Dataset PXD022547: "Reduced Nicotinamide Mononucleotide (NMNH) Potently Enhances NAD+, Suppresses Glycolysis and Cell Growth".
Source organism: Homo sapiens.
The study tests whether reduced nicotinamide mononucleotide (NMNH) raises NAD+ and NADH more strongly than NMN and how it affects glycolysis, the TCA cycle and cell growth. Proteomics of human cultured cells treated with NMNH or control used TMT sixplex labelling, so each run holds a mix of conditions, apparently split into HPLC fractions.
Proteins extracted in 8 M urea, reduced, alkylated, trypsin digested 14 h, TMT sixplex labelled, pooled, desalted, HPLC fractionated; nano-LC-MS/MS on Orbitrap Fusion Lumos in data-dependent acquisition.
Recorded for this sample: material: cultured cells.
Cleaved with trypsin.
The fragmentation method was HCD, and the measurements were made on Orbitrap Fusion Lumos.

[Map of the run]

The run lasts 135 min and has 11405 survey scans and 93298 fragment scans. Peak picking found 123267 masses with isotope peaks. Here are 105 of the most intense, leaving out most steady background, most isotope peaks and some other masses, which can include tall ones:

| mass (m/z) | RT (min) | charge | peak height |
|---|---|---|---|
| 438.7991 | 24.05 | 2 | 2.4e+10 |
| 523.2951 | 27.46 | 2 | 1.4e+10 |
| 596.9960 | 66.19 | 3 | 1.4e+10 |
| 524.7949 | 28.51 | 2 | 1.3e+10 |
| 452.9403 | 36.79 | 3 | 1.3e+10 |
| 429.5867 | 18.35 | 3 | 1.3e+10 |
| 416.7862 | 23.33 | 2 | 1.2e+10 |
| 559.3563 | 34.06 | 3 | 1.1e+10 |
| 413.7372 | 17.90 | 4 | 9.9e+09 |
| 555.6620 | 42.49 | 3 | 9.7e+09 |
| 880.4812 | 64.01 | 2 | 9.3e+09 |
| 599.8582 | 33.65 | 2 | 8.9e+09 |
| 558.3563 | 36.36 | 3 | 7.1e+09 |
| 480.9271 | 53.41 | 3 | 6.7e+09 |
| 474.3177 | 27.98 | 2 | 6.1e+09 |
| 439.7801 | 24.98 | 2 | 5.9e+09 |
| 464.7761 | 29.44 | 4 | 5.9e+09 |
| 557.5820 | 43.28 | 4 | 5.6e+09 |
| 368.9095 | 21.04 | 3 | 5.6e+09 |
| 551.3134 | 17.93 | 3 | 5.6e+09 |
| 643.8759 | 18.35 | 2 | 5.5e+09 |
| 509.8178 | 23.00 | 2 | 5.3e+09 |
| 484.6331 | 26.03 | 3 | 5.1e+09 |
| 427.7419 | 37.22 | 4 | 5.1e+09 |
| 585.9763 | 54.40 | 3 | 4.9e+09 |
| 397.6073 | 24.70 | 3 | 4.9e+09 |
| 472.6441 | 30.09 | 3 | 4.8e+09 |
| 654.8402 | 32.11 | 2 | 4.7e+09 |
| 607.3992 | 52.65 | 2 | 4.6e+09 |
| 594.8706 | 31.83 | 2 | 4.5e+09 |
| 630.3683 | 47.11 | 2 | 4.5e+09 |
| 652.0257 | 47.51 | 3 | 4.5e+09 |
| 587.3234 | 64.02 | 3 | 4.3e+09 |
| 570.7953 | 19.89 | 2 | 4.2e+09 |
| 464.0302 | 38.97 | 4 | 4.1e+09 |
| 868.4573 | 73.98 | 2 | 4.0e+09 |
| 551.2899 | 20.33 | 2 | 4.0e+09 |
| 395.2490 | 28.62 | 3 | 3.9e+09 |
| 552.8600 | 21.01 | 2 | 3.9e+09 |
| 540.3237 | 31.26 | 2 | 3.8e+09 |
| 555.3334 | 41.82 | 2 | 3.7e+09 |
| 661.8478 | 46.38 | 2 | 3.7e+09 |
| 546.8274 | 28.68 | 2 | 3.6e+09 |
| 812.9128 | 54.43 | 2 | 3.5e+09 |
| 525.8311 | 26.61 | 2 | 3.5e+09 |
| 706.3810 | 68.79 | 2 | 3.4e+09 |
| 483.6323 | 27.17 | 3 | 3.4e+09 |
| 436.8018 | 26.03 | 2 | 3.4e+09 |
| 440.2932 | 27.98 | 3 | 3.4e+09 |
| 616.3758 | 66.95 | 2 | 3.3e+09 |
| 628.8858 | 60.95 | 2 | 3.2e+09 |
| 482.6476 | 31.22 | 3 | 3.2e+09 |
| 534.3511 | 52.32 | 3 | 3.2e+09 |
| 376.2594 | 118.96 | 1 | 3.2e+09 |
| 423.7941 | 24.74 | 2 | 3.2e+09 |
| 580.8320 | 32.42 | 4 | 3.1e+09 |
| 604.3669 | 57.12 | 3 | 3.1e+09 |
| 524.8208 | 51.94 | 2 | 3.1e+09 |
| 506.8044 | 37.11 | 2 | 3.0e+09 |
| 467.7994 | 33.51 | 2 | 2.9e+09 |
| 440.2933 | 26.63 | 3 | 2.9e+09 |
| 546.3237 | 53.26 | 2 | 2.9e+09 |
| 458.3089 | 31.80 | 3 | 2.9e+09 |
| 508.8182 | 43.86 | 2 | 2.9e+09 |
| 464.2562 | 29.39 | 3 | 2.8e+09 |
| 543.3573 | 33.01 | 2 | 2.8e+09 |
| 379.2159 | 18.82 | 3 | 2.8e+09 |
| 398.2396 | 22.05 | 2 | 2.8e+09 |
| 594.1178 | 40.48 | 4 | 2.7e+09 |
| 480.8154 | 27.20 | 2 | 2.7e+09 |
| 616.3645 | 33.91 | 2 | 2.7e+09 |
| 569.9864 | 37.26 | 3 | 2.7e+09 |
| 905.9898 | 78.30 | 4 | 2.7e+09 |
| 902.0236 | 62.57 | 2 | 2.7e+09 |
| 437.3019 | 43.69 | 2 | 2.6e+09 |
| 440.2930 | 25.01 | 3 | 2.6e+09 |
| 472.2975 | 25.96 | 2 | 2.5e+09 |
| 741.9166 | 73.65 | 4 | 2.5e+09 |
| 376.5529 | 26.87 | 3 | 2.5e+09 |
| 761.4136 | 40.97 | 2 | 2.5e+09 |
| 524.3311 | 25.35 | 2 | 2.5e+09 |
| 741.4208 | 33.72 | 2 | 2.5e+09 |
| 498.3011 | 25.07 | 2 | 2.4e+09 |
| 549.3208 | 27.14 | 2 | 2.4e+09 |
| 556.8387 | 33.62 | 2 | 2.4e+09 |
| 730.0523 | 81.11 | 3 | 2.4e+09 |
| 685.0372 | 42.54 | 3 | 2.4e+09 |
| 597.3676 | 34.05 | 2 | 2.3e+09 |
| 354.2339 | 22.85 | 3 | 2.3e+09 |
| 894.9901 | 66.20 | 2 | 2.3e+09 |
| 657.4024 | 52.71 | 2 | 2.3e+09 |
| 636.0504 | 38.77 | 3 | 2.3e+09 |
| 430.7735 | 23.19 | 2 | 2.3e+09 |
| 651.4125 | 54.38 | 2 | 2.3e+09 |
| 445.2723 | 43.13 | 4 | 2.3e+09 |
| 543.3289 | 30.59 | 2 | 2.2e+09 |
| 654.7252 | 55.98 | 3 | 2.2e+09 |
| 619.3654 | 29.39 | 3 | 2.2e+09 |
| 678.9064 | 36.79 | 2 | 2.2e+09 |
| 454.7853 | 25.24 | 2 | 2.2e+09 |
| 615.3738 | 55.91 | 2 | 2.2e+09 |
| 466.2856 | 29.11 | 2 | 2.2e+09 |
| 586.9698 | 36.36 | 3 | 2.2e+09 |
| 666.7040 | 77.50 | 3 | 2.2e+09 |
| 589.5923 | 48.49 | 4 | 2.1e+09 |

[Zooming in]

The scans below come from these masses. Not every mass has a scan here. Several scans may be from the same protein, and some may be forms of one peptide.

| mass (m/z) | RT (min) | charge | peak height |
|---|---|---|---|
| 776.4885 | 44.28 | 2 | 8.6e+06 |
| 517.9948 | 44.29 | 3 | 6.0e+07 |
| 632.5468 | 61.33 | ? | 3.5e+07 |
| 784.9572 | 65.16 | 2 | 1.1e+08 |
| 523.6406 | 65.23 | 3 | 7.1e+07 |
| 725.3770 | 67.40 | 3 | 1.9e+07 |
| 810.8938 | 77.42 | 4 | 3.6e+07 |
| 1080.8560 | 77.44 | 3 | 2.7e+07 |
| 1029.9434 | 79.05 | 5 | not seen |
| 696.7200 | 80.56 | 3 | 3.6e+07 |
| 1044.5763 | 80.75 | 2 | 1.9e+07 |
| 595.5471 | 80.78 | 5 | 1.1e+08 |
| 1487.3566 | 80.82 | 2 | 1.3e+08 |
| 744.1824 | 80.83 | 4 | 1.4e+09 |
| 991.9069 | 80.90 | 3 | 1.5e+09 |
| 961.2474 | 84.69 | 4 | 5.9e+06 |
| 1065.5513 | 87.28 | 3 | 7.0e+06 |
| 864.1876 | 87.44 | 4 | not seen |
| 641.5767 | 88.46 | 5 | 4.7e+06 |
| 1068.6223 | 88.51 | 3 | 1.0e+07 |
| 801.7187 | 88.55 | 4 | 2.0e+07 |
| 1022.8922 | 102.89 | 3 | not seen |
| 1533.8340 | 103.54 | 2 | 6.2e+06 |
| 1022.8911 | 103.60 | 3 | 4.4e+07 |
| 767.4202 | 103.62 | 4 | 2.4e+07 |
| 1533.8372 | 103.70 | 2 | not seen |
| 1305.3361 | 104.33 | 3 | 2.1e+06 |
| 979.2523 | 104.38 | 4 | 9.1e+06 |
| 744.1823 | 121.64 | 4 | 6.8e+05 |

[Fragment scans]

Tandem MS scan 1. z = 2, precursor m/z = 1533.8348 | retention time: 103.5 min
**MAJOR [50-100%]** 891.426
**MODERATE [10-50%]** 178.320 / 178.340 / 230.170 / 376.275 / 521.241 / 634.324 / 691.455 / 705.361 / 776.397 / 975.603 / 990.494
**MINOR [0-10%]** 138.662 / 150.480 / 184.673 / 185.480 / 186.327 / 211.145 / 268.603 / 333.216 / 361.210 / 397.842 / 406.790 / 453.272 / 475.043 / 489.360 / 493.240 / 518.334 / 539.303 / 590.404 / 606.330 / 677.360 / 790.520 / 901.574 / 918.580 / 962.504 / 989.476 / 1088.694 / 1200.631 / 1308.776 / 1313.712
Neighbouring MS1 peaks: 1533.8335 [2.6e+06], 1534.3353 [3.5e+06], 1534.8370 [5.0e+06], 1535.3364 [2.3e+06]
Sequences that fit: {"(+229.16)-MC(+57.02)LAADVPLIESGTAGYLGQVTTIK(+229.16)": "confident, 99%"}
Assigned peaks: 211.15 -> internal PL | 230.17 -> cleaved tag | 333.22 -> a(1) | 361.21 -> b(1) | 376.28 -> y(1) | 453.27 -> internal PLIE | 489.36 -> y(2) | 493.24 -> a(2) | 521.24 -> b(2) | 590.40 -> y(3) | 606.33 -> a(3) | 634.32 -> b(3) | 691.46 -> y(4) | 705.36 -> b(4) | 776.40 -> b(5) | 790.52 -> y(5) | 891.43 -> b(6) | 918.58 -> y(6) | 962.50 -> a(7) | 975.60 -> y(7) | 990.49 -> b(7) | 1088.69 -> y(8) | 1200.63 -> b(9) | 1308.78 -> y(10) | 1313.71 -> b(10)

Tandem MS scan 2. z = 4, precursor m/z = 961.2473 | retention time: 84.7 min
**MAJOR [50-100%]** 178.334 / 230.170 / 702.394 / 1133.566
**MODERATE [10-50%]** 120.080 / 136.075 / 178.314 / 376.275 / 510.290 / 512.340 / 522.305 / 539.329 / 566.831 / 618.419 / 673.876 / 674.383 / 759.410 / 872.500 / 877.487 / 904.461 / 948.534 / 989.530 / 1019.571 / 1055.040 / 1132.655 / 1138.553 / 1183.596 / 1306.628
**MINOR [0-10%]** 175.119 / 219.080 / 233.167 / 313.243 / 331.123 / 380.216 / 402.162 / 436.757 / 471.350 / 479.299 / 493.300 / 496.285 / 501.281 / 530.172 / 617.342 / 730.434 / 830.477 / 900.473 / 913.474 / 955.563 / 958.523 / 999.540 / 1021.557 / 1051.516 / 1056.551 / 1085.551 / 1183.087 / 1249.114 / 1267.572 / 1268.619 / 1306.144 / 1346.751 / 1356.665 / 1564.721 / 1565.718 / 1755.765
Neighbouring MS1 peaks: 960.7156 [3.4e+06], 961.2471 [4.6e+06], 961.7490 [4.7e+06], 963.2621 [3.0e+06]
Sequences that fit: {"FLK(+229.16)SGDAAIVDMVPGK(+229.16)PMC(+57.02)VESFSDYPPLGR": "confident, 99%"}
Assigned peaks: 120.08 -> immonium F | 136.08 -> immonium Y | 175.12 -> y(1) | 230.17 -> cleaved tag | 233.17 -> a(2) | 331.12 -> internal SGDA | 471.35 -> internal LK(+229.16) | 501.28 -> b(8)-H2O++ | 510.29 -> b(8)++ | 512.34 -> internal PGK(+229.16) | 522.31 -> y(5)-NH3 | 539.33 -> y(5) | 566.83 -> b(9)++ | 617.34 -> internal K(+229.16)SGD | 618.42 -> b(3) | 673.88 -> b(11)++ | 674.38 -> b(11)++ M+1 | 702.39 -> y(6) | 904.46 -> y(8) | 948.53 -> b(7) | 1019.57 -> b(8) | 1051.52 -> y(9) | 1132.66 -> b(9) | 1133.57 -> y(18)++ | 1138.55 -> y(10) | 1183.09 -> y(19)++ | 1183.60 -> y(19)++ M+1 | 1346.75 -> b(11)

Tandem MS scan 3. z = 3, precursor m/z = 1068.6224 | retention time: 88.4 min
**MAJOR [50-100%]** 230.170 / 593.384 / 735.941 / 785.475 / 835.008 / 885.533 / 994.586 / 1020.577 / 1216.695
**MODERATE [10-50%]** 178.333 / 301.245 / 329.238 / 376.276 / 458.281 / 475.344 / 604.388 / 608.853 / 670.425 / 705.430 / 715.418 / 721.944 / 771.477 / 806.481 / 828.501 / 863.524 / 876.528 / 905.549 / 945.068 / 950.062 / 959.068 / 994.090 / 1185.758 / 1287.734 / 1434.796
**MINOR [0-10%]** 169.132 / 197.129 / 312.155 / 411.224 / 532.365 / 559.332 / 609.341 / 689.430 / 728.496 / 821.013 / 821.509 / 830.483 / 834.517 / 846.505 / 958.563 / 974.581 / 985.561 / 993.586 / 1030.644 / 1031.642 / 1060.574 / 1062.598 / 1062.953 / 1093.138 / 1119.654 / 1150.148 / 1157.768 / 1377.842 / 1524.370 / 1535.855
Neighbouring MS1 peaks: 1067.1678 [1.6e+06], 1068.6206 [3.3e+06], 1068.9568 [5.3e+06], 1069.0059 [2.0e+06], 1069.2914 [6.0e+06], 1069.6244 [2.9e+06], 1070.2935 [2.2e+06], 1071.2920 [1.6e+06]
Sequences that fit: {"(+229.16)-VETGVLK(+229.16)PGMVVTFAPVN(+0.98)VTTEVK(+229.16)": "confident, 99%"}
Assigned peaks: 169.13 -> internal PV-CO | 197.13 -> internal PV | 230.17 -> cleaved tag | 301.25 -> a(1) | 312.16 -> internal PVN(+0.98) | 329.24 -> b(1) | 376.28 -> y(1) | 411.22 -> internal PVN(+0.98)V | 458.28 -> b(2) | 475.34 -> y(2) | 559.33 -> b(3) | 593.38 -> b(7)++ | 604.39 -> y(3) | 608.85 -> y(9)++ | 670.43 -> b(9)++ | 705.43 -> y(4) | 715.42 -> b(5) | 735.94 -> b(10)++ | 785.48 -> b(11)++ | 806.48 -> y(5) | 828.50 -> b(6) | 835.01 -> b(12)++ | 876.53 -> b(13)-H2O++ | 885.53 -> b(13)++ | 905.55 -> y(6) | 950.06 -> b(14)-H2O++ | 959.07 -> b(14)++ | 994.59 -> b(15)++ | 1020.58 -> y(7) | 1062.95 -> prec-NH3+++ | 1119.65 -> y(8) | 1157.77 -> a(7) | 1185.76 -> b(7) | 1216.70 -> y(9) | 1287.73 -> y(10) | 1434.80 -> y(11) | 1535.86 -> y(12)

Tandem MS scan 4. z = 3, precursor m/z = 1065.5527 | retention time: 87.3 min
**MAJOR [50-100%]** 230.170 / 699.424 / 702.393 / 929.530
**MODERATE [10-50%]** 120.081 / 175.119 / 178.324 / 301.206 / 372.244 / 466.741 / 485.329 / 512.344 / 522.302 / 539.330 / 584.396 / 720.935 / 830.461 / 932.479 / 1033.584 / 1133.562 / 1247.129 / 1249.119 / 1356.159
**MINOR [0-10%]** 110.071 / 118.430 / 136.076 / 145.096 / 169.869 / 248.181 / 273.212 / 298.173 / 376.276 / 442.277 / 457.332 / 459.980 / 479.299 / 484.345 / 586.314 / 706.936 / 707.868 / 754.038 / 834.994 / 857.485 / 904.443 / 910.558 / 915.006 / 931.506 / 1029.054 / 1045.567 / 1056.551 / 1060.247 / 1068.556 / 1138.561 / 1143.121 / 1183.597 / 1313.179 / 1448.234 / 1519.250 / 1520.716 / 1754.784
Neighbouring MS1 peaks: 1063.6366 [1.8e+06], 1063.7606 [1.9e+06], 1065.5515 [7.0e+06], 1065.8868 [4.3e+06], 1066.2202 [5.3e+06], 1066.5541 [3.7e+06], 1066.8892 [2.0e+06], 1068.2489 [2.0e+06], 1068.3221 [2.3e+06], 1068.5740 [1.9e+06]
Relative to scan 2, the neutral mass is about 647.32 Da lighter. Shared peaks include that scan's y(1), y(5), y(6), y(8), y(10) and y(18)++. Moved by the same mass: that scan's b(7) to 301.21 (b(1) here), b(8) to 372.24 (b(2) here), b(9) to 485.33 (b(3) here), b(11) to 699.42 (b(5) here).
Sequences that fit: {"(+229.16)-AAIVDMVPGK(+229.16)PMC(+57.02)VESFSDYPPLGR": "confident, 99%"}
Assigned peaks: 120.08 -> immonium F | 136.08 -> immonium Y | 175.12 -> y(1) | 230.17 -> cleaved tag | 273.21 -> a(1) | 301.21 -> b(1) | 372.24 -> b(2) | 442.28 -> y(4) | 457.33 -> a(3) | 485.33 -> b(3) | 522.30 -> y(5)-NH3 | 539.33 -> y(5) | 584.40 -> b(4) | 699.42 -> b(5) | 702.39 -> y(6) | 720.94 -> b(10)++ | 830.46 -> b(6) | 904.44 -> y(8) | 915.01 -> b(13)++ | 929.53 -> b(7) | 1029.05 -> b(15)++ | 1133.56 -> y(18)++ | 1138.56 -> y(10) | 1247.13 -> b(19)++ | 1754.78 -> y(15)

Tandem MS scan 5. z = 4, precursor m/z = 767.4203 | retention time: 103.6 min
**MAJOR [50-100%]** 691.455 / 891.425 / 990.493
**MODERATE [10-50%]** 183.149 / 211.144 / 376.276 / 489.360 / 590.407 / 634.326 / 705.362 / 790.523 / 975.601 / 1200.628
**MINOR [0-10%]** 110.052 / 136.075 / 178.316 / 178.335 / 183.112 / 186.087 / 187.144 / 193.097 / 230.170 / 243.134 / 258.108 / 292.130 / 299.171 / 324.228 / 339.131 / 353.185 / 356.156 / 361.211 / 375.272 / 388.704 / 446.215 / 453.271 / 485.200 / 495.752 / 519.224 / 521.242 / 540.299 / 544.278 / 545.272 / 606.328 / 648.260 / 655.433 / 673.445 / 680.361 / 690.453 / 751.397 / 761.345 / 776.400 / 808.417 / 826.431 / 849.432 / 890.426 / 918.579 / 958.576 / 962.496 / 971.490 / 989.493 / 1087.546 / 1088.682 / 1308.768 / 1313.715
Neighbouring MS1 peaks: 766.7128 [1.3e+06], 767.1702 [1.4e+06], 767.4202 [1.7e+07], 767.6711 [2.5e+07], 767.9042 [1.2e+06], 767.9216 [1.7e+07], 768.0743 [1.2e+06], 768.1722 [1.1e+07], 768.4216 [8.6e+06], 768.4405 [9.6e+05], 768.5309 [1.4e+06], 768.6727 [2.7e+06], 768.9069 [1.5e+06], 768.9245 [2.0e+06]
The same neutral mass as scan 1, in a different charge state and at about the same time. Recurring here: that scan's y(2), y(3), y(4), y(5), y(6), y(7), y(8) and y(10).
Sequences that fit: {"(+229.16)-MC(+57.02)LAADVPLIESGTAGYLGQVTTIK(+229.16)": "confident, 99%"}
Assigned peaks: 136.08 -> immonium Y | 183.15 -> internal PL-CO | 186.09 -> internal GQ | 211.14 -> internal PL | 230.17 -> cleaved tag | 243.13 -> internal IE | 258.11 -> internal AAD | 292.13 -> internal AGY | 299.17 -> internal LGQ | 324.23 -> internal PLI | 361.21 -> b(1) | 376.28 -> y(1) | 453.27 -> internal PLIE | 489.36 -> y(2) | 521.24 -> b(2) | 540.30 -> internal PLIES | 590.41 -> y(3) | 606.33 -> a(3) | 634.33 -> b(3) | 673.45 -> y(4)-H2O | 691.46 -> y(4) | 705.36 -> b(4) | 776.40 -> b(5) | 790.52 -> y(5) | 891.43 -> b(6) | 918.58 -> y(6) | 958.58 -> y(7)-NH3 | 962.50 -> a(7) | 975.60 -> y(7) | 990.49 -> b(7) | 1087.55 -> b(8) | 1088.68 -> y(8) | 1200.63 -> b(9) | 1308.77 -> y(10) | 1313.72 -> b(10)

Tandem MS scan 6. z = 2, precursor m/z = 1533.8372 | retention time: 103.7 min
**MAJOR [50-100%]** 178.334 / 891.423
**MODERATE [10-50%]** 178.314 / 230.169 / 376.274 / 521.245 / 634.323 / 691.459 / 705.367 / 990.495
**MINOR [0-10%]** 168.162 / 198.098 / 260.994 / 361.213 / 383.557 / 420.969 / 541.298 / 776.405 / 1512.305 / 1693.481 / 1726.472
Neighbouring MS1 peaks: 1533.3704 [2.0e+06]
Same precursor as scan 1 and at about the same time. Shared peaks include scan 1's b(2), b(3), b(4), b(5), b(6), b(7), y(1) and y(4).
Sequences that fit: {"(+229.16)-MC(+57.02)LAADVPLIESGTAGYLGQVTTIK(+229.16)": "fairly confident, 90%"}
Assigned peaks: 361.21 -> b(1) | 376.27 -> y(1) | 521.25 -> b(2) | 634.32 -> b(3) | 691.46 -> y(4) | 705.37 -> b(4) | 776.41 -> b(5) | 891.42 -> b(6) | 990.50 -> b(7)

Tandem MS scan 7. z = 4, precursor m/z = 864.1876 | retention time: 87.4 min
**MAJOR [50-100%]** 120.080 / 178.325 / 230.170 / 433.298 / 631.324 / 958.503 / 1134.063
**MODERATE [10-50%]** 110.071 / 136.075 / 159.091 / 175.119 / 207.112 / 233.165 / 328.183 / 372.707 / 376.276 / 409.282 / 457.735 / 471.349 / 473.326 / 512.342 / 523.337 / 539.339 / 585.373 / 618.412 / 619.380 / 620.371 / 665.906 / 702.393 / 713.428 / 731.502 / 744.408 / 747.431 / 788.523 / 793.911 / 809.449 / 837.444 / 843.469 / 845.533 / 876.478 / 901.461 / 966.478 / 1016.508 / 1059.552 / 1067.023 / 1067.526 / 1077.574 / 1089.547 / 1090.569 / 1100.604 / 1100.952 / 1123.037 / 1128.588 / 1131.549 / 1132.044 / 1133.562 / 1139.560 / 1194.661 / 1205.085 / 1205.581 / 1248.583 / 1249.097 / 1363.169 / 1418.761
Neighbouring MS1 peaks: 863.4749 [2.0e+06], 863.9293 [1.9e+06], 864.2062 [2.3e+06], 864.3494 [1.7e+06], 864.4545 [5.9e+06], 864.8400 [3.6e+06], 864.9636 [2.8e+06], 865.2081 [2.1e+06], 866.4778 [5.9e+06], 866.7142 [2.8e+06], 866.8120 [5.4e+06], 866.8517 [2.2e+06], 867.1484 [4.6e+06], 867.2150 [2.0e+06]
Against scan 4, this peptide measures about 259.09 Da heavier. Recurring here: that scan's y(1), y(6) and y(18)++. Shifted by that mass: scan 4's b(2) to 631.32 (b(5) here), b(3) to 744.41 (b(6) here), b(4) to 843.47 (b(7) here), b(5) to 958.50 (b(8) here), b(6) to 1089.55 (b(9) here).
Sequences that fit: {"(+229.16)-SGDAAIVDMVPGK(+229.16)PMC(+57.02)VESFSDYPPLGR": "fairly confident, 90%"}
Assigned peaks: 120.08 -> immonium F | 136.08 -> immonium Y | 175.12 -> y(1) | 230.17 -> cleaved tag | 328.18 -> internal IVD | 512.34 -> internal PGK(+229.16) | 631.32 -> b(5) | 702.39 -> y(6) | 744.41 -> b(6) | 843.47 -> b(7) | 958.50 -> b(8) | 1089.55 -> b(9) | 1133.56 -> y(18)++ | 1134.06 -> y(18)++ M+1

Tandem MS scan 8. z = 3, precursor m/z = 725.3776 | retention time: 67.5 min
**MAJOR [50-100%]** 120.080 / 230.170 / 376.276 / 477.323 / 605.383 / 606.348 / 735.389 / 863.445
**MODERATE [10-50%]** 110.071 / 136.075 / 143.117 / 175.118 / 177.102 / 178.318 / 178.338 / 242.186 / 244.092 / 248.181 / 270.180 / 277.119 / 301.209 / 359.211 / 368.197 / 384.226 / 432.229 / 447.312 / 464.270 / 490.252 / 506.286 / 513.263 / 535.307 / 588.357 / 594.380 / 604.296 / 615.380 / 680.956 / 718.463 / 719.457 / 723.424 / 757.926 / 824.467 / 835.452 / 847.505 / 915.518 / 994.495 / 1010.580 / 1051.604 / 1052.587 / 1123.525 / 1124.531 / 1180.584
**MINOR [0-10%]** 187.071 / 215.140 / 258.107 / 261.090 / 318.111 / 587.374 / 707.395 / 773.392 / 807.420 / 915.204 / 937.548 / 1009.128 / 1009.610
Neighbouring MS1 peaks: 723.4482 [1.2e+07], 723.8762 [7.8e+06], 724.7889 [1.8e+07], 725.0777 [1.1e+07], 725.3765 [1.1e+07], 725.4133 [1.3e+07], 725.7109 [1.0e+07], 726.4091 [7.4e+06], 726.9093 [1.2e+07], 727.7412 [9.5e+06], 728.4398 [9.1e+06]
Sequences that fit: {"(+229.16)-AYAAEQMEGFELQTK(+229.16)": "confident, 99%"}
Assigned peaks: 120.08 -> immonium F | 136.08 -> immonium Y | 187.07 -> internal EG | 230.17 -> cleaved tag | 258.11 -> internal EQ | 261.09 -> internal ME | 277.12 -> internal FE | 301.21 -> b(1) | 318.11 -> internal MEG | 376.28 -> y(1) | 464.27 -> b(2) | 477.32 -> y(2) | 535.31 -> b(3) | 587.37 -> y(3)-H2O | 588.36 -> y(3)-NH3 | 605.38 -> y(3) | 606.35 -> b(4) | 707.40 -> a(5) | 718.46 -> y(4) | 735.39 -> b(5) | 835.45 -> a(6) | 847.51 -> y(5) | 863.45 -> b(6) | 994.50 -> b(7) | 1051.60 -> y(7) | 1123.53 -> b(8) | 1124.53 -> b(8) M+1

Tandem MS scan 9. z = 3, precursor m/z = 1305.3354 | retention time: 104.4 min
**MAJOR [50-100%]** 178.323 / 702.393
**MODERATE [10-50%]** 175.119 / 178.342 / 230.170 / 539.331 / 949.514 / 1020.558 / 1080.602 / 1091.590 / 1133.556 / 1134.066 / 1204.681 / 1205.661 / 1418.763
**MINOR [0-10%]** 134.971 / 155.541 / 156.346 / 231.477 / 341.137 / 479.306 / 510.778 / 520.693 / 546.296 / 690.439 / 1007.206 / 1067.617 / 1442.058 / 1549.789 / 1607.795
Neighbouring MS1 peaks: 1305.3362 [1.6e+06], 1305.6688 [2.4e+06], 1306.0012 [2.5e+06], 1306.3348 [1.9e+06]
Sequences that fit: {"(+229.16)-FLK(+72.02)SGDAAIVDMVPGK(+229.16)PMC(+57.02)VESFSDYPPLGR": "tentative, 40%", "none of these": "tentative, 60%"}
Assigned peaks: 175.12 -> y(1) | 230.17 -> cleaved tag | 510.78 -> b(7)++ | 539.33 -> y(5) | 546.30 -> b(8)++ | 690.44 -> b(3) | 702.39 -> y(6) | 949.51 -> b(6) | 1020.56 -> b(7) | 1080.60 -> b(16)++ | 1091.59 -> b(8) | 1133.56 -> y(18)++ | 1134.07 -> y(18)++ M+1 | 1204.68 -> b(9) | 1418.76 -> b(11) | 1549.79 -> b(12)

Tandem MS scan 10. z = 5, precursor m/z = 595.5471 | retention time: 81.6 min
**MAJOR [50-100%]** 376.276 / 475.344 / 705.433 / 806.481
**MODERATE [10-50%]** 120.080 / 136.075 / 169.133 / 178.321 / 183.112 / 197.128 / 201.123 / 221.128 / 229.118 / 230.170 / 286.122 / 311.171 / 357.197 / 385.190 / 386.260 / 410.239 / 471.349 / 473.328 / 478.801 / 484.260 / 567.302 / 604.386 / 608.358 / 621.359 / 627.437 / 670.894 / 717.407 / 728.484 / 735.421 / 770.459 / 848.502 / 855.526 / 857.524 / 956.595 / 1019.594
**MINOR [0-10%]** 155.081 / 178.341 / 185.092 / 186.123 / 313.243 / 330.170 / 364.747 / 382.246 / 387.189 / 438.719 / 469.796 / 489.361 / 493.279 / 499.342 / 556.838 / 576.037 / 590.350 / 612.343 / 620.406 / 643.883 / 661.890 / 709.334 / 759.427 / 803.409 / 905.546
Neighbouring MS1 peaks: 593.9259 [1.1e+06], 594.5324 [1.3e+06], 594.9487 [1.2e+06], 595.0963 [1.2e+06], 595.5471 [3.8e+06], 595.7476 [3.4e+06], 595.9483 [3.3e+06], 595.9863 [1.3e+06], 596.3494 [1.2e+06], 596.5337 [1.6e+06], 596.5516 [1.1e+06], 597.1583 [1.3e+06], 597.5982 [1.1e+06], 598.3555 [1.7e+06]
Compared with scan 3, this peptide measures about 230.15 Da lighter. Shared peaks include that scan's y(1), y(2), y(3), y(4), y(5) and y(6).
Sequences that fit: {"VETGVLK(+229.16)PGMVVTFAPVNVTTEVK(+229.16)": "confident, 99%"}
Assigned peaks: 120.08 -> immonium F | 155.08 -> internal PG | 169.13 -> internal PV-CO | 197.13 -> internal PV | 201.12 -> a(2) | 229.12 -> b(2) | 230.17 -> cleaved tag | 286.12 -> internal PGM | 311.17 -> internal PVN | 376.28 -> y(1) | 385.19 -> internal PGMV | 387.19 -> b(4) | 410.24 -> internal PVNV | 469.80 -> b(7)-H2O++ | 471.35 -> internal LK(+229.16) | 475.34 -> y(2) | 478.80 -> b(7)++ | 484.26 -> internal PGMVV | 604.39 -> y(3) | 608.36 -> y(9)++ | 621.36 -> b(10)++ | 627.44 -> internal GVLK(+229.16) | 643.88 -> y(10)++ | 661.89 -> b(11)-H2O++ | 670.89 -> b(11)++ | 705.43 -> y(4) | 717.41 -> y(11)++ | 759.43 -> y(12)-NH3++ | 806.48 -> y(5) | 905.55 -> y(6) | 956.60 -> b(7) | 1019.59 -> y(7)

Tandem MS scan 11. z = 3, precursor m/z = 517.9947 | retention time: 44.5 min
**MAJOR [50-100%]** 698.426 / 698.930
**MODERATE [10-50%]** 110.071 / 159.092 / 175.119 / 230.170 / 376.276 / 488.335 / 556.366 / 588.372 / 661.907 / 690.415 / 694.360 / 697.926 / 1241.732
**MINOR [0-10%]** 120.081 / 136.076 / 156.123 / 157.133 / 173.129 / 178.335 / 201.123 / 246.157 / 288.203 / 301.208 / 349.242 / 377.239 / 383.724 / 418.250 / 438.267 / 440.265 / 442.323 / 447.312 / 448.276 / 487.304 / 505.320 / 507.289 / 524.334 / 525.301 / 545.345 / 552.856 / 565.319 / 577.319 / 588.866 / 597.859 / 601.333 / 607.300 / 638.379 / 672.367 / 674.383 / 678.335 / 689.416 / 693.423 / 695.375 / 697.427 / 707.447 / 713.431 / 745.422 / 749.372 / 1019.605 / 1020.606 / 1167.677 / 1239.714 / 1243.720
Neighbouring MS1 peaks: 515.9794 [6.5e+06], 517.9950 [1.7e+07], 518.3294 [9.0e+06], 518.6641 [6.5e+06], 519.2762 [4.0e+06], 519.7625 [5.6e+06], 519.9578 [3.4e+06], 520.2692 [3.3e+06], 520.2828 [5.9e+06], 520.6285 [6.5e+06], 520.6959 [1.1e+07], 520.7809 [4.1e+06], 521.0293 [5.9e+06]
Sequences that fit: {"(+229.16)-FAELK(+229.16)EK(+229.16)": "confident, 99%"}
Assigned peaks: 120.08 -> immonium F | 230.17 -> cleaved tag | 349.24 -> a(1) | 376.28 -> y(1) | 377.24 -> b(1) | 448.28 -> b(2) | 487.30 -> y(2)-H2O | 488.34 -> y(4)++ | 505.32 -> y(2) | 524.33 -> b(5)++ | 552.86 -> y(5)++ | 577.32 -> b(3) | 588.37 -> y(6)++
Likely also present: (+229.16)-IVNHWASPELR, charge 3, m/z 517.63; its peaks: 175.12 -> y(1) | 288.20 -> y(2) | 442.32 -> b(2) | 556.37 -> b(3) | 601.33 -> y(5) | 672.37 -> y(6) | 693.42 -> b(4)

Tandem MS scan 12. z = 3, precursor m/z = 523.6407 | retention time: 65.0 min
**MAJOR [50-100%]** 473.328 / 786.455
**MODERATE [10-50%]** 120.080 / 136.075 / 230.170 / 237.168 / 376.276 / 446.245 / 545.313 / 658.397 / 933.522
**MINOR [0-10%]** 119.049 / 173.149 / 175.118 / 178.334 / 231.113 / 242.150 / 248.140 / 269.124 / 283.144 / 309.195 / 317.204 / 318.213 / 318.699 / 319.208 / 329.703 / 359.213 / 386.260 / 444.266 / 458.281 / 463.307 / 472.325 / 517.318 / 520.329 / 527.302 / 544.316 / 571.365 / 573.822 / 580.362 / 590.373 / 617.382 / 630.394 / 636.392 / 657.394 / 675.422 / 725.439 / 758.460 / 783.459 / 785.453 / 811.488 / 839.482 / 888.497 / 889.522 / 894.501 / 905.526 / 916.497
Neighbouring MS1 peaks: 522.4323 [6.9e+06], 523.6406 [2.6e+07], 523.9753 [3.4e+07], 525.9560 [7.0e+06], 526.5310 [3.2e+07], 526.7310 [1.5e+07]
Sequences that fit: {"(+229.16)-ESVLQFYPK(+229.16)": "confident, 99%"}
Assigned peaks: 120.08 -> immonium F | 136.08 -> immonium Y | 230.17 -> cleaved tag | 237.17 -> y(2)++ | 242.15 -> internal LQ | 318.70 -> y(3)++ | 359.21 -> b(1) | 376.28 -> y(1) | 446.25 -> b(2) | 473.33 -> y(2) | 517.32 -> a(3) | 527.30 -> b(3)-H2O | 545.31 -> b(3) | 636.39 -> y(3) | 658.40 -> b(4) | 758.46 -> a(5) | 783.46 -> y(4) | 786.46 -> b(5) | 905.53 -> a(6) | 916.50 -> b(6)-NH3 | 933.52 -> b(6)

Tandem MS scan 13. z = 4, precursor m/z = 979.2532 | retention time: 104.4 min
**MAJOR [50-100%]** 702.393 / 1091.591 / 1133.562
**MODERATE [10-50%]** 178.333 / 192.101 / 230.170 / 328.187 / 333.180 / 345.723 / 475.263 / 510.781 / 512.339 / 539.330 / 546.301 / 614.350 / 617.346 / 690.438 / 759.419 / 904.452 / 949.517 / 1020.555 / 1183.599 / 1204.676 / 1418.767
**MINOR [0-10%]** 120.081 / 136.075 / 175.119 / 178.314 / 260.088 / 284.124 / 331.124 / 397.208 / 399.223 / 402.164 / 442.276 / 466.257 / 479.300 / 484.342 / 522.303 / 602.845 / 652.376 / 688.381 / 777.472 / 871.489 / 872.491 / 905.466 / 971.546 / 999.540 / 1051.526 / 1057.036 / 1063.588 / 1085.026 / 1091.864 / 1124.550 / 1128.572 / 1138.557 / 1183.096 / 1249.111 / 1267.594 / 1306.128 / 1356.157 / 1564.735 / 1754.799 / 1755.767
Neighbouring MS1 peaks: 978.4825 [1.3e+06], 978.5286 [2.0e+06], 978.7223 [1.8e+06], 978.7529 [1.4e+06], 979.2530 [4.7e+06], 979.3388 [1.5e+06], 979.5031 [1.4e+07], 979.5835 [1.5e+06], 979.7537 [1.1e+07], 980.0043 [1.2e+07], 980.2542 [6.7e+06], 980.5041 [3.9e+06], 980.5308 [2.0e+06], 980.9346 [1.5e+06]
Compared with scan 2, this peptide measures about 72.02 Da heavier. Recurring here: scan 2's y(1), y(5), y(6), y(8), y(9), y(10), y(18)++ and y(19)++. Shifted by that mass, divided by the ion's charge: that scan's b(3) to 690.44, b(7) to 1020.56, b(8) to 1091.59, b(8)++ to 546.30, b(9) to 1204.68.
Sequences that fit: {"(+229.16)-FLK(+72.02)SGDAAIVDMVPGK(+229.16)PMC(+57.02)VESFSDYPPLGR": "leaning, 75%", "none of these": "doubtful, 25%"}
Assigned peaks: 120.08 -> immonium F | 136.08 -> immonium Y | 175.12 -> y(1) | 230.17 -> cleaved tag | 260.09 -> internal SGD | 328.19 -> internal IVD | 331.12 -> internal SGDA | 345.72 -> b(3)++ | 399.22 -> internal AIVD | 442.28 -> y(4) | 466.26 -> b(6)-H2O++ | 475.26 -> b(6)++ | 510.78 -> b(7)++ | 512.34 -> internal PGK(+229.16) | 522.30 -> y(5)-NH3 | 539.33 -> y(5) | 546.30 -> b(8)++ | 602.85 -> b(9)++ | 652.38 -> b(10)++ | 690.44 -> b(3) | 702.39 -> y(6) | 777.47 -> b(4) | 904.45 -> y(8) | 949.52 -> b(6) | 1020.56 -> b(7) | 1051.53 -> y(9) | 1085.03 -> y(17)++ | 1091.59 -> b(8) | 1124.55 -> y(18)-H2O++ | 1133.56 -> y(18)++ | 1138.56 -> y(10) | 1183.10 -> y(19)++ | 1183.60 -> y(19)++ M+1 | 1204.68 -> b(9) | 1267.59 -> y(11) | 1306.13 -> y(21)++ | 1418.77 -> b(11) | 1754.80 -> y(15)

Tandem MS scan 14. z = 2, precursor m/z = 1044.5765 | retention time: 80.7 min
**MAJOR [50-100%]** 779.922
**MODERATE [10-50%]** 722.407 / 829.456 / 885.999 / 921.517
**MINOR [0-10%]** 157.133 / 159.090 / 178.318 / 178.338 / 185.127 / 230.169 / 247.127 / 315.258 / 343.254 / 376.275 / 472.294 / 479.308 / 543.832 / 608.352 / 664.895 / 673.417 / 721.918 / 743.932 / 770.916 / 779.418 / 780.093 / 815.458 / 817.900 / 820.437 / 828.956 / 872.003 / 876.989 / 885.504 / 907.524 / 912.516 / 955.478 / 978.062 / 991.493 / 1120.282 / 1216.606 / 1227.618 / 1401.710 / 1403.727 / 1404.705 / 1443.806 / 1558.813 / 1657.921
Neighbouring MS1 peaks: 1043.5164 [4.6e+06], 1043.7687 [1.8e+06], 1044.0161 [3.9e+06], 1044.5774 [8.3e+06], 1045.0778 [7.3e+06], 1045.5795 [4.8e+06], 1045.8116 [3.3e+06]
Sequences that fit: {"(+229.16)-IEQK(+229.16)EELDDVIALD": "confident, 99%"}
Assigned peaks: 157.13 -> internal IA-CO | 185.13 -> internal IA | 230.17 -> cleaved tag | 247.13 -> y(2) | 315.26 -> a(1) | 343.25 -> b(1) | 472.29 -> b(2) | 664.90 -> b(7)++ | 722.41 -> b(8)++ | 770.92 -> b(9)-H2O++ | 779.92 -> b(9)++ | 829.46 -> b(10)++ | 876.99 -> b(11)-H2O++ | 886.00 -> b(11)++ | 912.52 -> b(12)-H2O++ | 921.52 -> b(12)++ | 978.06 -> b(13)++ | 1443.81 -> b(8)

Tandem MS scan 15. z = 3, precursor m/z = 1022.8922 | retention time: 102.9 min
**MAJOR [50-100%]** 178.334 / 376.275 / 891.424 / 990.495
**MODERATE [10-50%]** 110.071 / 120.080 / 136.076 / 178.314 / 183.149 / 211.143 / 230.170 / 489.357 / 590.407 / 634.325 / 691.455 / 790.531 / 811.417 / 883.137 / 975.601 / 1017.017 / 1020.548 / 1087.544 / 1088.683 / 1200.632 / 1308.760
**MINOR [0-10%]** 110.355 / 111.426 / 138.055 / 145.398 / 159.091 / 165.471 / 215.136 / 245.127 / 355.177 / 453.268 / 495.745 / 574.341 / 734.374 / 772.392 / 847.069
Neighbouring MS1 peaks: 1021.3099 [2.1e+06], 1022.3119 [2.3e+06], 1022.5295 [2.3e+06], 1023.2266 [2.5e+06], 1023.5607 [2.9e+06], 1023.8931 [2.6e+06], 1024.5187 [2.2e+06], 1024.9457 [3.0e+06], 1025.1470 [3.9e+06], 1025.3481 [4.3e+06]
The same neutral mass as scan 1, in a different charge state. The peaks in common include scan 1's y(1), y(2), y(3), y(4), y(5), y(7), y(8) and y(10).
Sequences that fit: {"(+229.16)-MC(+57.02)LAADVPLIESGTAGYLGQVTTIK(+229.16)": "confident, 99%"}
Assigned peaks: 136.08 -> immonium Y | 183.15 -> internal PL-CO | 211.14 -> internal PL | 230.17 -> cleaved tag | 376.28 -> y(1) | 453.27 -> internal PLIE | 489.36 -> y(2) | 590.41 -> y(3) | 634.33 -> b(3) | 691.46 -> y(4) | 790.53 -> y(5) | 891.42 -> b(6) | 975.60 -> y(7) | 990.50 -> b(7) | 1087.54 -> b(8) | 1088.68 -> y(8) | 1200.63 -> b(9) | 1308.76 -> y(10)

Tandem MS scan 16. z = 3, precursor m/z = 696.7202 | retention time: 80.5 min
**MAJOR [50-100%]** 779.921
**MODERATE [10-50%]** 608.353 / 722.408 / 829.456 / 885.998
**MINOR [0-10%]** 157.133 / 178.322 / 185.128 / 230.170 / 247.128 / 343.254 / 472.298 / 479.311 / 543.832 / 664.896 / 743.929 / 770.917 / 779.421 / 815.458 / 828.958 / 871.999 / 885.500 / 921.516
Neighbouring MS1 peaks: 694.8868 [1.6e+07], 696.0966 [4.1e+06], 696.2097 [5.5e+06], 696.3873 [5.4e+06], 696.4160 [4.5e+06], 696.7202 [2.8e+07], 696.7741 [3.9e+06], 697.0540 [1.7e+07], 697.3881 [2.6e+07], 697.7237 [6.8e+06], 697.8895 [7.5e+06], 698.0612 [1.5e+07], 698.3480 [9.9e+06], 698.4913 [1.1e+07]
The same neutral mass as scan 14, in a different charge state and at about the same time. Recurring here: that scan's b(2), b(7)++, b(8)++, b(9)++, b(10)++, b(11)++, b(12)++ and y(2).
Sequences that fit: {"(+229.16)-IEQK(+229.16)EELDDVIALD": "confident, 99%"}
Assigned peaks: 157.13 -> internal IA-CO | 185.13 -> internal IA | 230.17 -> cleaved tag | 247.13 -> y(2) | 343.25 -> b(1) | 472.30 -> b(2) | 479.31 -> b(4)++ | 543.83 -> b(5)++ | 608.35 -> b(6)++ | 664.90 -> b(7)++ | 722.41 -> b(8)++ | 770.92 -> b(9)-H2O++ | 779.92 -> b(9)++ | 829.46 -> b(10)++ | 886.00 -> b(11)++ | 921.52 -> b(12)++

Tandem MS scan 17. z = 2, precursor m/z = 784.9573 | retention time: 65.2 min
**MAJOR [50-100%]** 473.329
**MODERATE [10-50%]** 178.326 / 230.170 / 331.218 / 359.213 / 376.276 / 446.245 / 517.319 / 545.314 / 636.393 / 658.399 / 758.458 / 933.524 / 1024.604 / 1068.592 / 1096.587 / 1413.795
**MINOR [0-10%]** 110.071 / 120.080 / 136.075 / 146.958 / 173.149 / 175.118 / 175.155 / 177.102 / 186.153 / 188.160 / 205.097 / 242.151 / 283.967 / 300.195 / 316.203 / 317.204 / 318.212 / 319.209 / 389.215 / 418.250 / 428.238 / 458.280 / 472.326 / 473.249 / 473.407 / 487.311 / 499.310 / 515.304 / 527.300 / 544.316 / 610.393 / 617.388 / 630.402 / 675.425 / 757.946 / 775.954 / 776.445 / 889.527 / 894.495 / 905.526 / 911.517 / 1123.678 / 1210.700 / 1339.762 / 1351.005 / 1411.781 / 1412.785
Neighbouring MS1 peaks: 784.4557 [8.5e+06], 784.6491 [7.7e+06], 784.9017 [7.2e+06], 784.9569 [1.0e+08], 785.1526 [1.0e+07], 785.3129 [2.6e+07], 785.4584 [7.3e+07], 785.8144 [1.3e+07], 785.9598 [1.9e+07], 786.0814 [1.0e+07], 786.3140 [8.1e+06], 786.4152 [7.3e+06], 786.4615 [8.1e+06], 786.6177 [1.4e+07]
The same neutral mass as scan 12, at another charge and at about the same time. Recurring here: that scan's b(1), b(2), b(3), b(4), b(6), y(1), y(2) and y(3).
Sequences that fit: {"(+229.16)-ESVLQFYPK(+229.16)": "confident, 99%"}
Assigned peaks: 120.08 -> immonium F | 136.08 -> immonium Y | 230.17 -> cleaved tag | 242.15 -> internal LQ | 300.20 -> internal SVL | 331.22 -> a(1) | 359.21 -> b(1) | 376.28 -> y(1) | 418.25 -> a(2) | 428.24 -> b(2)-H2O | 446.25 -> b(2) | 473.33 -> y(2) | 517.32 -> a(3) | 527.30 -> b(3)-H2O | 545.31 -> b(3) | 630.40 -> a(4) | 636.39 -> y(3) | 658.40 -> b(4) | 775.95 -> prec-H2O++ | 776.45 -> prec-NH3++ | 894.50 -> y(5)-NH3 | 905.53 -> a(6) | 911.52 -> y(5) | 933.52 -> b(6) | 1024.60 -> y(6) | 1068.59 -> a(7) | 1096.59 -> b(7) | 1123.68 -> y(7) | 1210.70 -> y(8)

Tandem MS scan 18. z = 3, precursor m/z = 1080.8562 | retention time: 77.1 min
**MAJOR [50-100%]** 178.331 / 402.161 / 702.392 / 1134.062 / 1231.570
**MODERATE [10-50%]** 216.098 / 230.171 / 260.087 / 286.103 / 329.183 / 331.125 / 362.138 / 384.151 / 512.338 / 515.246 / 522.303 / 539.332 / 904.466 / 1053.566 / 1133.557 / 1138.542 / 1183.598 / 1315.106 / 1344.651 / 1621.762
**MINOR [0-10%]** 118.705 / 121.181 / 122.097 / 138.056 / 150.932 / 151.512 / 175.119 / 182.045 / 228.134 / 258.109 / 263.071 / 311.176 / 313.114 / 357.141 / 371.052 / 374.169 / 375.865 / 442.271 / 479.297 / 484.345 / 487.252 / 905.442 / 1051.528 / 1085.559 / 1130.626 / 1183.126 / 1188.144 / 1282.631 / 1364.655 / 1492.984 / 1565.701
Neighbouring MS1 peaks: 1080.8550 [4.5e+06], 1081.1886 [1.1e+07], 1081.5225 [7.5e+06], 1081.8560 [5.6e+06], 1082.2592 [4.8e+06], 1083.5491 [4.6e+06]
Against scan 7, this peptide measures about 213.17 Da lighter. The peaks in common include scan 7's y(1), y(6) and y(18)++.
Sequences that fit: {"SGDAAIVDM(+15.99)VPGK(+229.16)PMC(+57.02)VESFSDYPPLGR": "fairly confident, 90%"}
Assigned peaks: 175.12 -> y(1) | 230.17 -> cleaved tag | 258.11 -> internal DAA | 260.09 -> b(3) | 313.11 -> b(4)-H2O | 331.13 -> b(4) | 362.14 -> internal VDM(+15.99) | 374.17 -> a(5) | 384.15 -> b(5)-H2O | 402.16 -> b(5) | 442.27 -> y(4) | 487.25 -> a(6) | 512.34 -> internal PGK(+229.16) | 515.25 -> b(6) | 522.30 -> y(5)-NH3 | 539.33 -> y(5) | 702.39 -> y(6) | 904.47 -> y(8) | 1051.53 -> y(9) | 1133.56 -> y(18)++ | 1134.06 -> y(18)++ M+1 | 1138.54 -> y(10)

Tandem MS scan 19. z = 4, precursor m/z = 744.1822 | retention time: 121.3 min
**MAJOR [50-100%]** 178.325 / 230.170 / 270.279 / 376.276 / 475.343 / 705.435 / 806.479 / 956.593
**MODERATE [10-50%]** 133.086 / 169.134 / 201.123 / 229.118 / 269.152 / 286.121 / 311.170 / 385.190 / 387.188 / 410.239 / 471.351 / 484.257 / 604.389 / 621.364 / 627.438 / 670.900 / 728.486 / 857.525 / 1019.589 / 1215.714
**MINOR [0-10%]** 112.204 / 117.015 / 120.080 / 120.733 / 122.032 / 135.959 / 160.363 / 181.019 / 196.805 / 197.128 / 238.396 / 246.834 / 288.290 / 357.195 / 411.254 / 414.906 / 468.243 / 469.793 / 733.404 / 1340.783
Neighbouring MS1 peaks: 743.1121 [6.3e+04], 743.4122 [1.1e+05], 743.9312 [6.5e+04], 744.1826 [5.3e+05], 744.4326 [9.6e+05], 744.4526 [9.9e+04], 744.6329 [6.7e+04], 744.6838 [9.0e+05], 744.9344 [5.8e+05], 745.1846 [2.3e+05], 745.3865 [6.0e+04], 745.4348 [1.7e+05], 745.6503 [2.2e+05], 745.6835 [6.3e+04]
The same neutral mass as scan 10, at another charge, but 40 min later. Shared peaks include that scan's b(10)++, b(11)++, y(1), y(2), y(3), y(4), y(5) and y(7).
Sequences that fit: {"VETGVLK(+229.16)PGMVVTFAPVNVTTEVK(+229.16)": "confident, 99%"}
Assigned peaks: 120.08 -> immonium F | 169.13 -> internal PV-CO | 197.13 -> internal PV | 201.12 -> a(2) | 229.12 -> b(2) | 230.17 -> cleaved tag | 286.12 -> internal PGM | 311.17 -> internal PVN | 376.28 -> y(1) | 385.19 -> internal PGMV | 387.19 -> b(4) | 410.24 -> internal PVNV | 468.24 -> b(5)-H2O | 469.79 -> b(7)-H2O++ | 471.35 -> internal LK(+229.16) | 475.34 -> y(2) | 484.26 -> internal PGMVV | 604.39 -> y(3) | 621.36 -> b(10)++ | 627.44 -> internal GVLK(+229.16) | 670.90 -> b(11)++ | 705.44 -> y(4) | 806.48 -> y(5) | 956.59 -> b(7) | 1019.59 -> y(7) | 1215.71 -> y(9) | 1340.78 -> b(11)

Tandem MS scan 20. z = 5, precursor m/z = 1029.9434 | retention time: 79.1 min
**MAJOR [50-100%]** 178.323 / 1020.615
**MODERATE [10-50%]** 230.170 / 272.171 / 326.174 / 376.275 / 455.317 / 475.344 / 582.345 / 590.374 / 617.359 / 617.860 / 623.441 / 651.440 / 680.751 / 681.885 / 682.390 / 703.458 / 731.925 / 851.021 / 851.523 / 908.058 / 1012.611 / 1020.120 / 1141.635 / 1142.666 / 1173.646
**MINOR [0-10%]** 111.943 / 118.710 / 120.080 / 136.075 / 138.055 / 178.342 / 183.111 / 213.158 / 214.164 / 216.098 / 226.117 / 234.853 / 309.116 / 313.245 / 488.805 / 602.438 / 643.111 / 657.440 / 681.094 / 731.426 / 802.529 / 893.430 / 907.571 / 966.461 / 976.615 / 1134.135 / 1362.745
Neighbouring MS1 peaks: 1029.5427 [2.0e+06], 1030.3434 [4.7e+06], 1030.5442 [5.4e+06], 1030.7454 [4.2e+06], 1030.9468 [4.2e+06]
Sequences that fit: {"K(+229.16)PPVPLDWAEVQSQGEETNASDQQNEPQLGLK(+229.16)DQQVLDVK(+229.16)": "tentative, 55%", "(+229.16)-KPPVPLDWAEVQSQGEETNASDQQNEPQLGLK(+229.16)DQQVLDVK(+229.16)": "doubtful, 35%"}
Too few site-determining ions to place the modification firmly.
Assigned peaks for the leading candidate: 230.17 -> cleaved tag | 326.17 -> internal PLD | 376.28 -> y(1) | 455.32 -> b(2) | 475.34 -> y(2) | 488.81 -> b(7)++ | 590.37 -> y(3) | 617.36 -> b(9)++ | 617.86 -> b(9)++ M+1 | 623.44 -> a(4) | 651.44 -> b(4) | 681.89 -> b(10)++ | 682.39 -> b(10)++ M+1 | 703.46 -> y(4) | 731.43 -> b(11)++ | 802.53 -> y(5) | 851.02 -> y(11)++ | 851.52 -> y(11)++ M+1 | 907.57 -> y(12)++ | 976.62 -> b(7) | 1020.12 -> y(14)++ | 1020.62 -> y(14)++ M+1 | 1173.65 -> y(8) | 1362.75 -> b(10)

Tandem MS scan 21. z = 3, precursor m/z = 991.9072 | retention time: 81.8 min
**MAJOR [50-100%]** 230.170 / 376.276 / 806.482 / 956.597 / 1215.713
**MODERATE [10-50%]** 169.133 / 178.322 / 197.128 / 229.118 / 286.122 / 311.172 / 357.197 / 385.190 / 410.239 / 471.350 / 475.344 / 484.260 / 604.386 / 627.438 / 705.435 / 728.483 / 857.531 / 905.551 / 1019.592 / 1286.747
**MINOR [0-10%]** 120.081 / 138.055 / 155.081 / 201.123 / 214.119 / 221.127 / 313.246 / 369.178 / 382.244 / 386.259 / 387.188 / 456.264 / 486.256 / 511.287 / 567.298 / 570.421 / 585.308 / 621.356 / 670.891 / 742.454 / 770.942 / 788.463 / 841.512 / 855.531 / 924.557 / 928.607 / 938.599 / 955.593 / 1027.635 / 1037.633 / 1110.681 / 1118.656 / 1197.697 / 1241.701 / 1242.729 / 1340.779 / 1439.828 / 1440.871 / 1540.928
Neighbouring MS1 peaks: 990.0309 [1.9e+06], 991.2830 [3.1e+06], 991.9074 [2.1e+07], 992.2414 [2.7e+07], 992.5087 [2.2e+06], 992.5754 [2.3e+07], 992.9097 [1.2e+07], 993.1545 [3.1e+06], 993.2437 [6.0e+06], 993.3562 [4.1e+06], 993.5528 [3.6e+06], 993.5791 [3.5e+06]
The same neutral mass as scan 19, in a different charge state, but 40 min earlier. Recurring here: that scan's b(11)++, y(1), y(2), y(3), y(4), y(5), y(7) and y(9).
Sequences that fit: {"VETGVLK(+229.16)PGMVVTFAPVNVTTEVK(+229.16)": "confident, 99%"}
Assigned peaks: 120.08 -> immonium F | 155.08 -> internal PG | 169.13 -> internal PV-CO | 197.13 -> internal PV | 201.12 -> a(2) | 214.12 -> internal VN | 229.12 -> b(2) | 230.17 -> cleaved tag | 286.12 -> internal PGM | 311.17 -> internal PVN | 369.18 -> b(4)-H2O | 376.28 -> y(1) | 385.19 -> internal PGMV | 387.19 -> b(4) | 410.24 -> internal PVNV | 471.35 -> internal LK(+229.16) | 475.34 -> y(2) | 484.26 -> internal PGMVV | 486.26 -> b(5) | 511.29 -> internal PVNVT | 570.42 -> internal VLK(+229.16) | 585.31 -> internal PGMVVT | 604.39 -> y(3) | 621.36 -> b(10)++ | 627.44 -> internal GVLK(+229.16) | 670.89 -> b(11)++ | 705.44 -> y(4) | 788.46 -> y(5)-H2O | 806.48 -> y(5) | 905.55 -> y(6) | 928.61 -> a(7) | 956.60 -> b(7) | 1019.59 -> y(7) | 1110.68 -> b(9) | 1118.66 -> y(8) | 1197.70 -> y(9)-H2O | 1215.71 -> y(9) | 1241.70 -> b(10) | 1286.75 -> y(10) | 1340.78 -> b(11)

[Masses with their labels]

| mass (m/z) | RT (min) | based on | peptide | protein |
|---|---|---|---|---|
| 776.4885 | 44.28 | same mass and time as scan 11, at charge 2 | (+229.16)-FAELK(+229.16)EK(+229.16) | EEF1A1 (or a close relative) |
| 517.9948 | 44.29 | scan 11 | (+229.16)-FAELK(+229.16)EK(+229.16) | EEF1A1 (or a close relative) |
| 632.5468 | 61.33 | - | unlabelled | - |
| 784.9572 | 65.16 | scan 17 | (+229.16)-ESVLQFYPK(+229.16) | UBA2 |
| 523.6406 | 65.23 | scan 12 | (+229.16)-ESVLQFYPK(+229.16) | UBA2 |
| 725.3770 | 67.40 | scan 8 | (+229.16)-AYAAEQMEGFELQTK(+229.16) | GCC1 |
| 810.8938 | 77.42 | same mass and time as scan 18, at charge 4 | SGDAAIVDM(+15.99)VPGK(+229.16)PMC(+57.02)VESFSDYPPLGR | EEF1A1 (or a close relative) |
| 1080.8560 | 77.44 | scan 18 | SGDAAIVDM(+15.99)VPGK(+229.16)PMC(+57.02)VESFSDYPPLGR | EEF1A1 (or a close relative) |
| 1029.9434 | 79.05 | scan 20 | K(+229.16)PPVPLDWAEVQSQGEETNASDQQNEPQLGLK(+229.16)DQQVLDVK(+229.16) (site uncertain) | UBA2 |
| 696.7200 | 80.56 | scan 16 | (+229.16)-IEQK(+229.16)EELDDVIALD | UBA2 |
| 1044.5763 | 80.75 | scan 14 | (+229.16)-IEQK(+229.16)EELDDVIALD | UBA2 |
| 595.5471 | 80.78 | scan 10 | VETGVLK(+229.16)PGMVVTFAPVNVTTEVK(+229.16) | EEF1A1 (or a close relative) |
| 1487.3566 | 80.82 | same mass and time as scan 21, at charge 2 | VETGVLK(+229.16)PGMVVTFAPVNVTTEVK(+229.16) | EEF1A1 (or a close relative) |
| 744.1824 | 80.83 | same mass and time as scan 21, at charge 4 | VETGVLK(+229.16)PGMVVTFAPVNVTTEVK(+229.16) | EEF1A1 (or a close relative) |
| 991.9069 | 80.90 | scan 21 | VETGVLK(+229.16)PGMVVTFAPVNVTTEVK(+229.16) | EEF1A1 (or a close relative) |
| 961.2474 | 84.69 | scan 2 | FLK(+229.16)SGDAAIVDMVPGK(+229.16)PMC(+57.02)VESFSDYPPLGR | EEF1A1 (or a close relative) |
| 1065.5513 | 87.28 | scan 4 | (+229.16)-AAIVDMVPGK(+229.16)PMC(+57.02)VESFSDYPPLGR | EEF1A1 (or a close relative) |
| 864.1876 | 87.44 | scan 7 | (+229.16)-SGDAAIVDMVPGK(+229.16)PMC(+57.02)VESFSDYPPLGR | EEF1A1 (or a close relative) |
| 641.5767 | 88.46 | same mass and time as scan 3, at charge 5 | (+229.16)-VETGVLK(+229.16)PGMVVTFAPVN(+0.98)VTTEVK(+229.16) | EEF1A1 (or a close relative) |
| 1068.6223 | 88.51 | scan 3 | (+229.16)-VETGVLK(+229.16)PGMVVTFAPVN(+0.98)VTTEVK(+229.16) | EEF1A1 (or a close relative) |
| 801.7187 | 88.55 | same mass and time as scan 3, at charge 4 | (+229.16)-VETGVLK(+229.16)PGMVVTFAPVN(+0.98)VTTEVK(+229.16) | EEF1A1 (or a close relative) |
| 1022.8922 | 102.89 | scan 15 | (+229.16)-MC(+57.02)LAADVPLIESGTAGYLGQVTTIK(+229.16) | UBA2 |
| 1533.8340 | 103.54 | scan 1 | (+229.16)-MC(+57.02)LAADVPLIESGTAGYLGQVTTIK(+229.16) | UBA2 |
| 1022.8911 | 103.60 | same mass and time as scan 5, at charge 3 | (+229.16)-MC(+57.02)LAADVPLIESGTAGYLGQVTTIK(+229.16) | UBA2 |
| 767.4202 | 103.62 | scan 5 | (+229.16)-MC(+57.02)LAADVPLIESGTAGYLGQVTTIK(+229.16) | UBA2 |
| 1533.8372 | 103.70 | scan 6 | (+229.16)-MC(+57.02)LAADVPLIESGTAGYLGQVTTIK(+229.16) | UBA2 |
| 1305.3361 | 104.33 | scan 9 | (+229.16)-FLK(+72.02)SGDAAIVDMVPGK(+229.16)PMC(+57.02)VESFSDYPPLGR (only a guess) | EEF1A1 (or a close relative), if the peptide is right |
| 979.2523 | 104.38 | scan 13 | (+229.16)-FLK(+72.02)SGDAAIVDMVPGK(+229.16)PMC(+57.02)VESFSDYPPLGR (uncertain) | EEF1A1 (or a close relative), if the peptide is right |
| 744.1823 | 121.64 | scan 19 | VETGVLK(+229.16)PGMVVTFAPVNVTTEVK(+229.16) | EEF1A1 (or a close relative) |

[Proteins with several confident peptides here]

- Scans 1, 5, 6, 12, 14, 15, 16, 17 and 20: 4 peptides of SUMO-activating enzyme subunit 2 (UBA2, Q9UBT2). These scans cover residues 78-86, 128-152, 277-316 and 627-640 of its 640 residues.
- Scans 2, 3, 4, 7, 10, 11, 18, 19 and 21: 5 peptides of Elongation factor 1-alpha 1 (EEF1A1, P68104). These scans cover residues 267-290, 372-378 and 393-423 of its 462 residues. Each could also come from a close relative. Scans 9 and 13 may belong here too.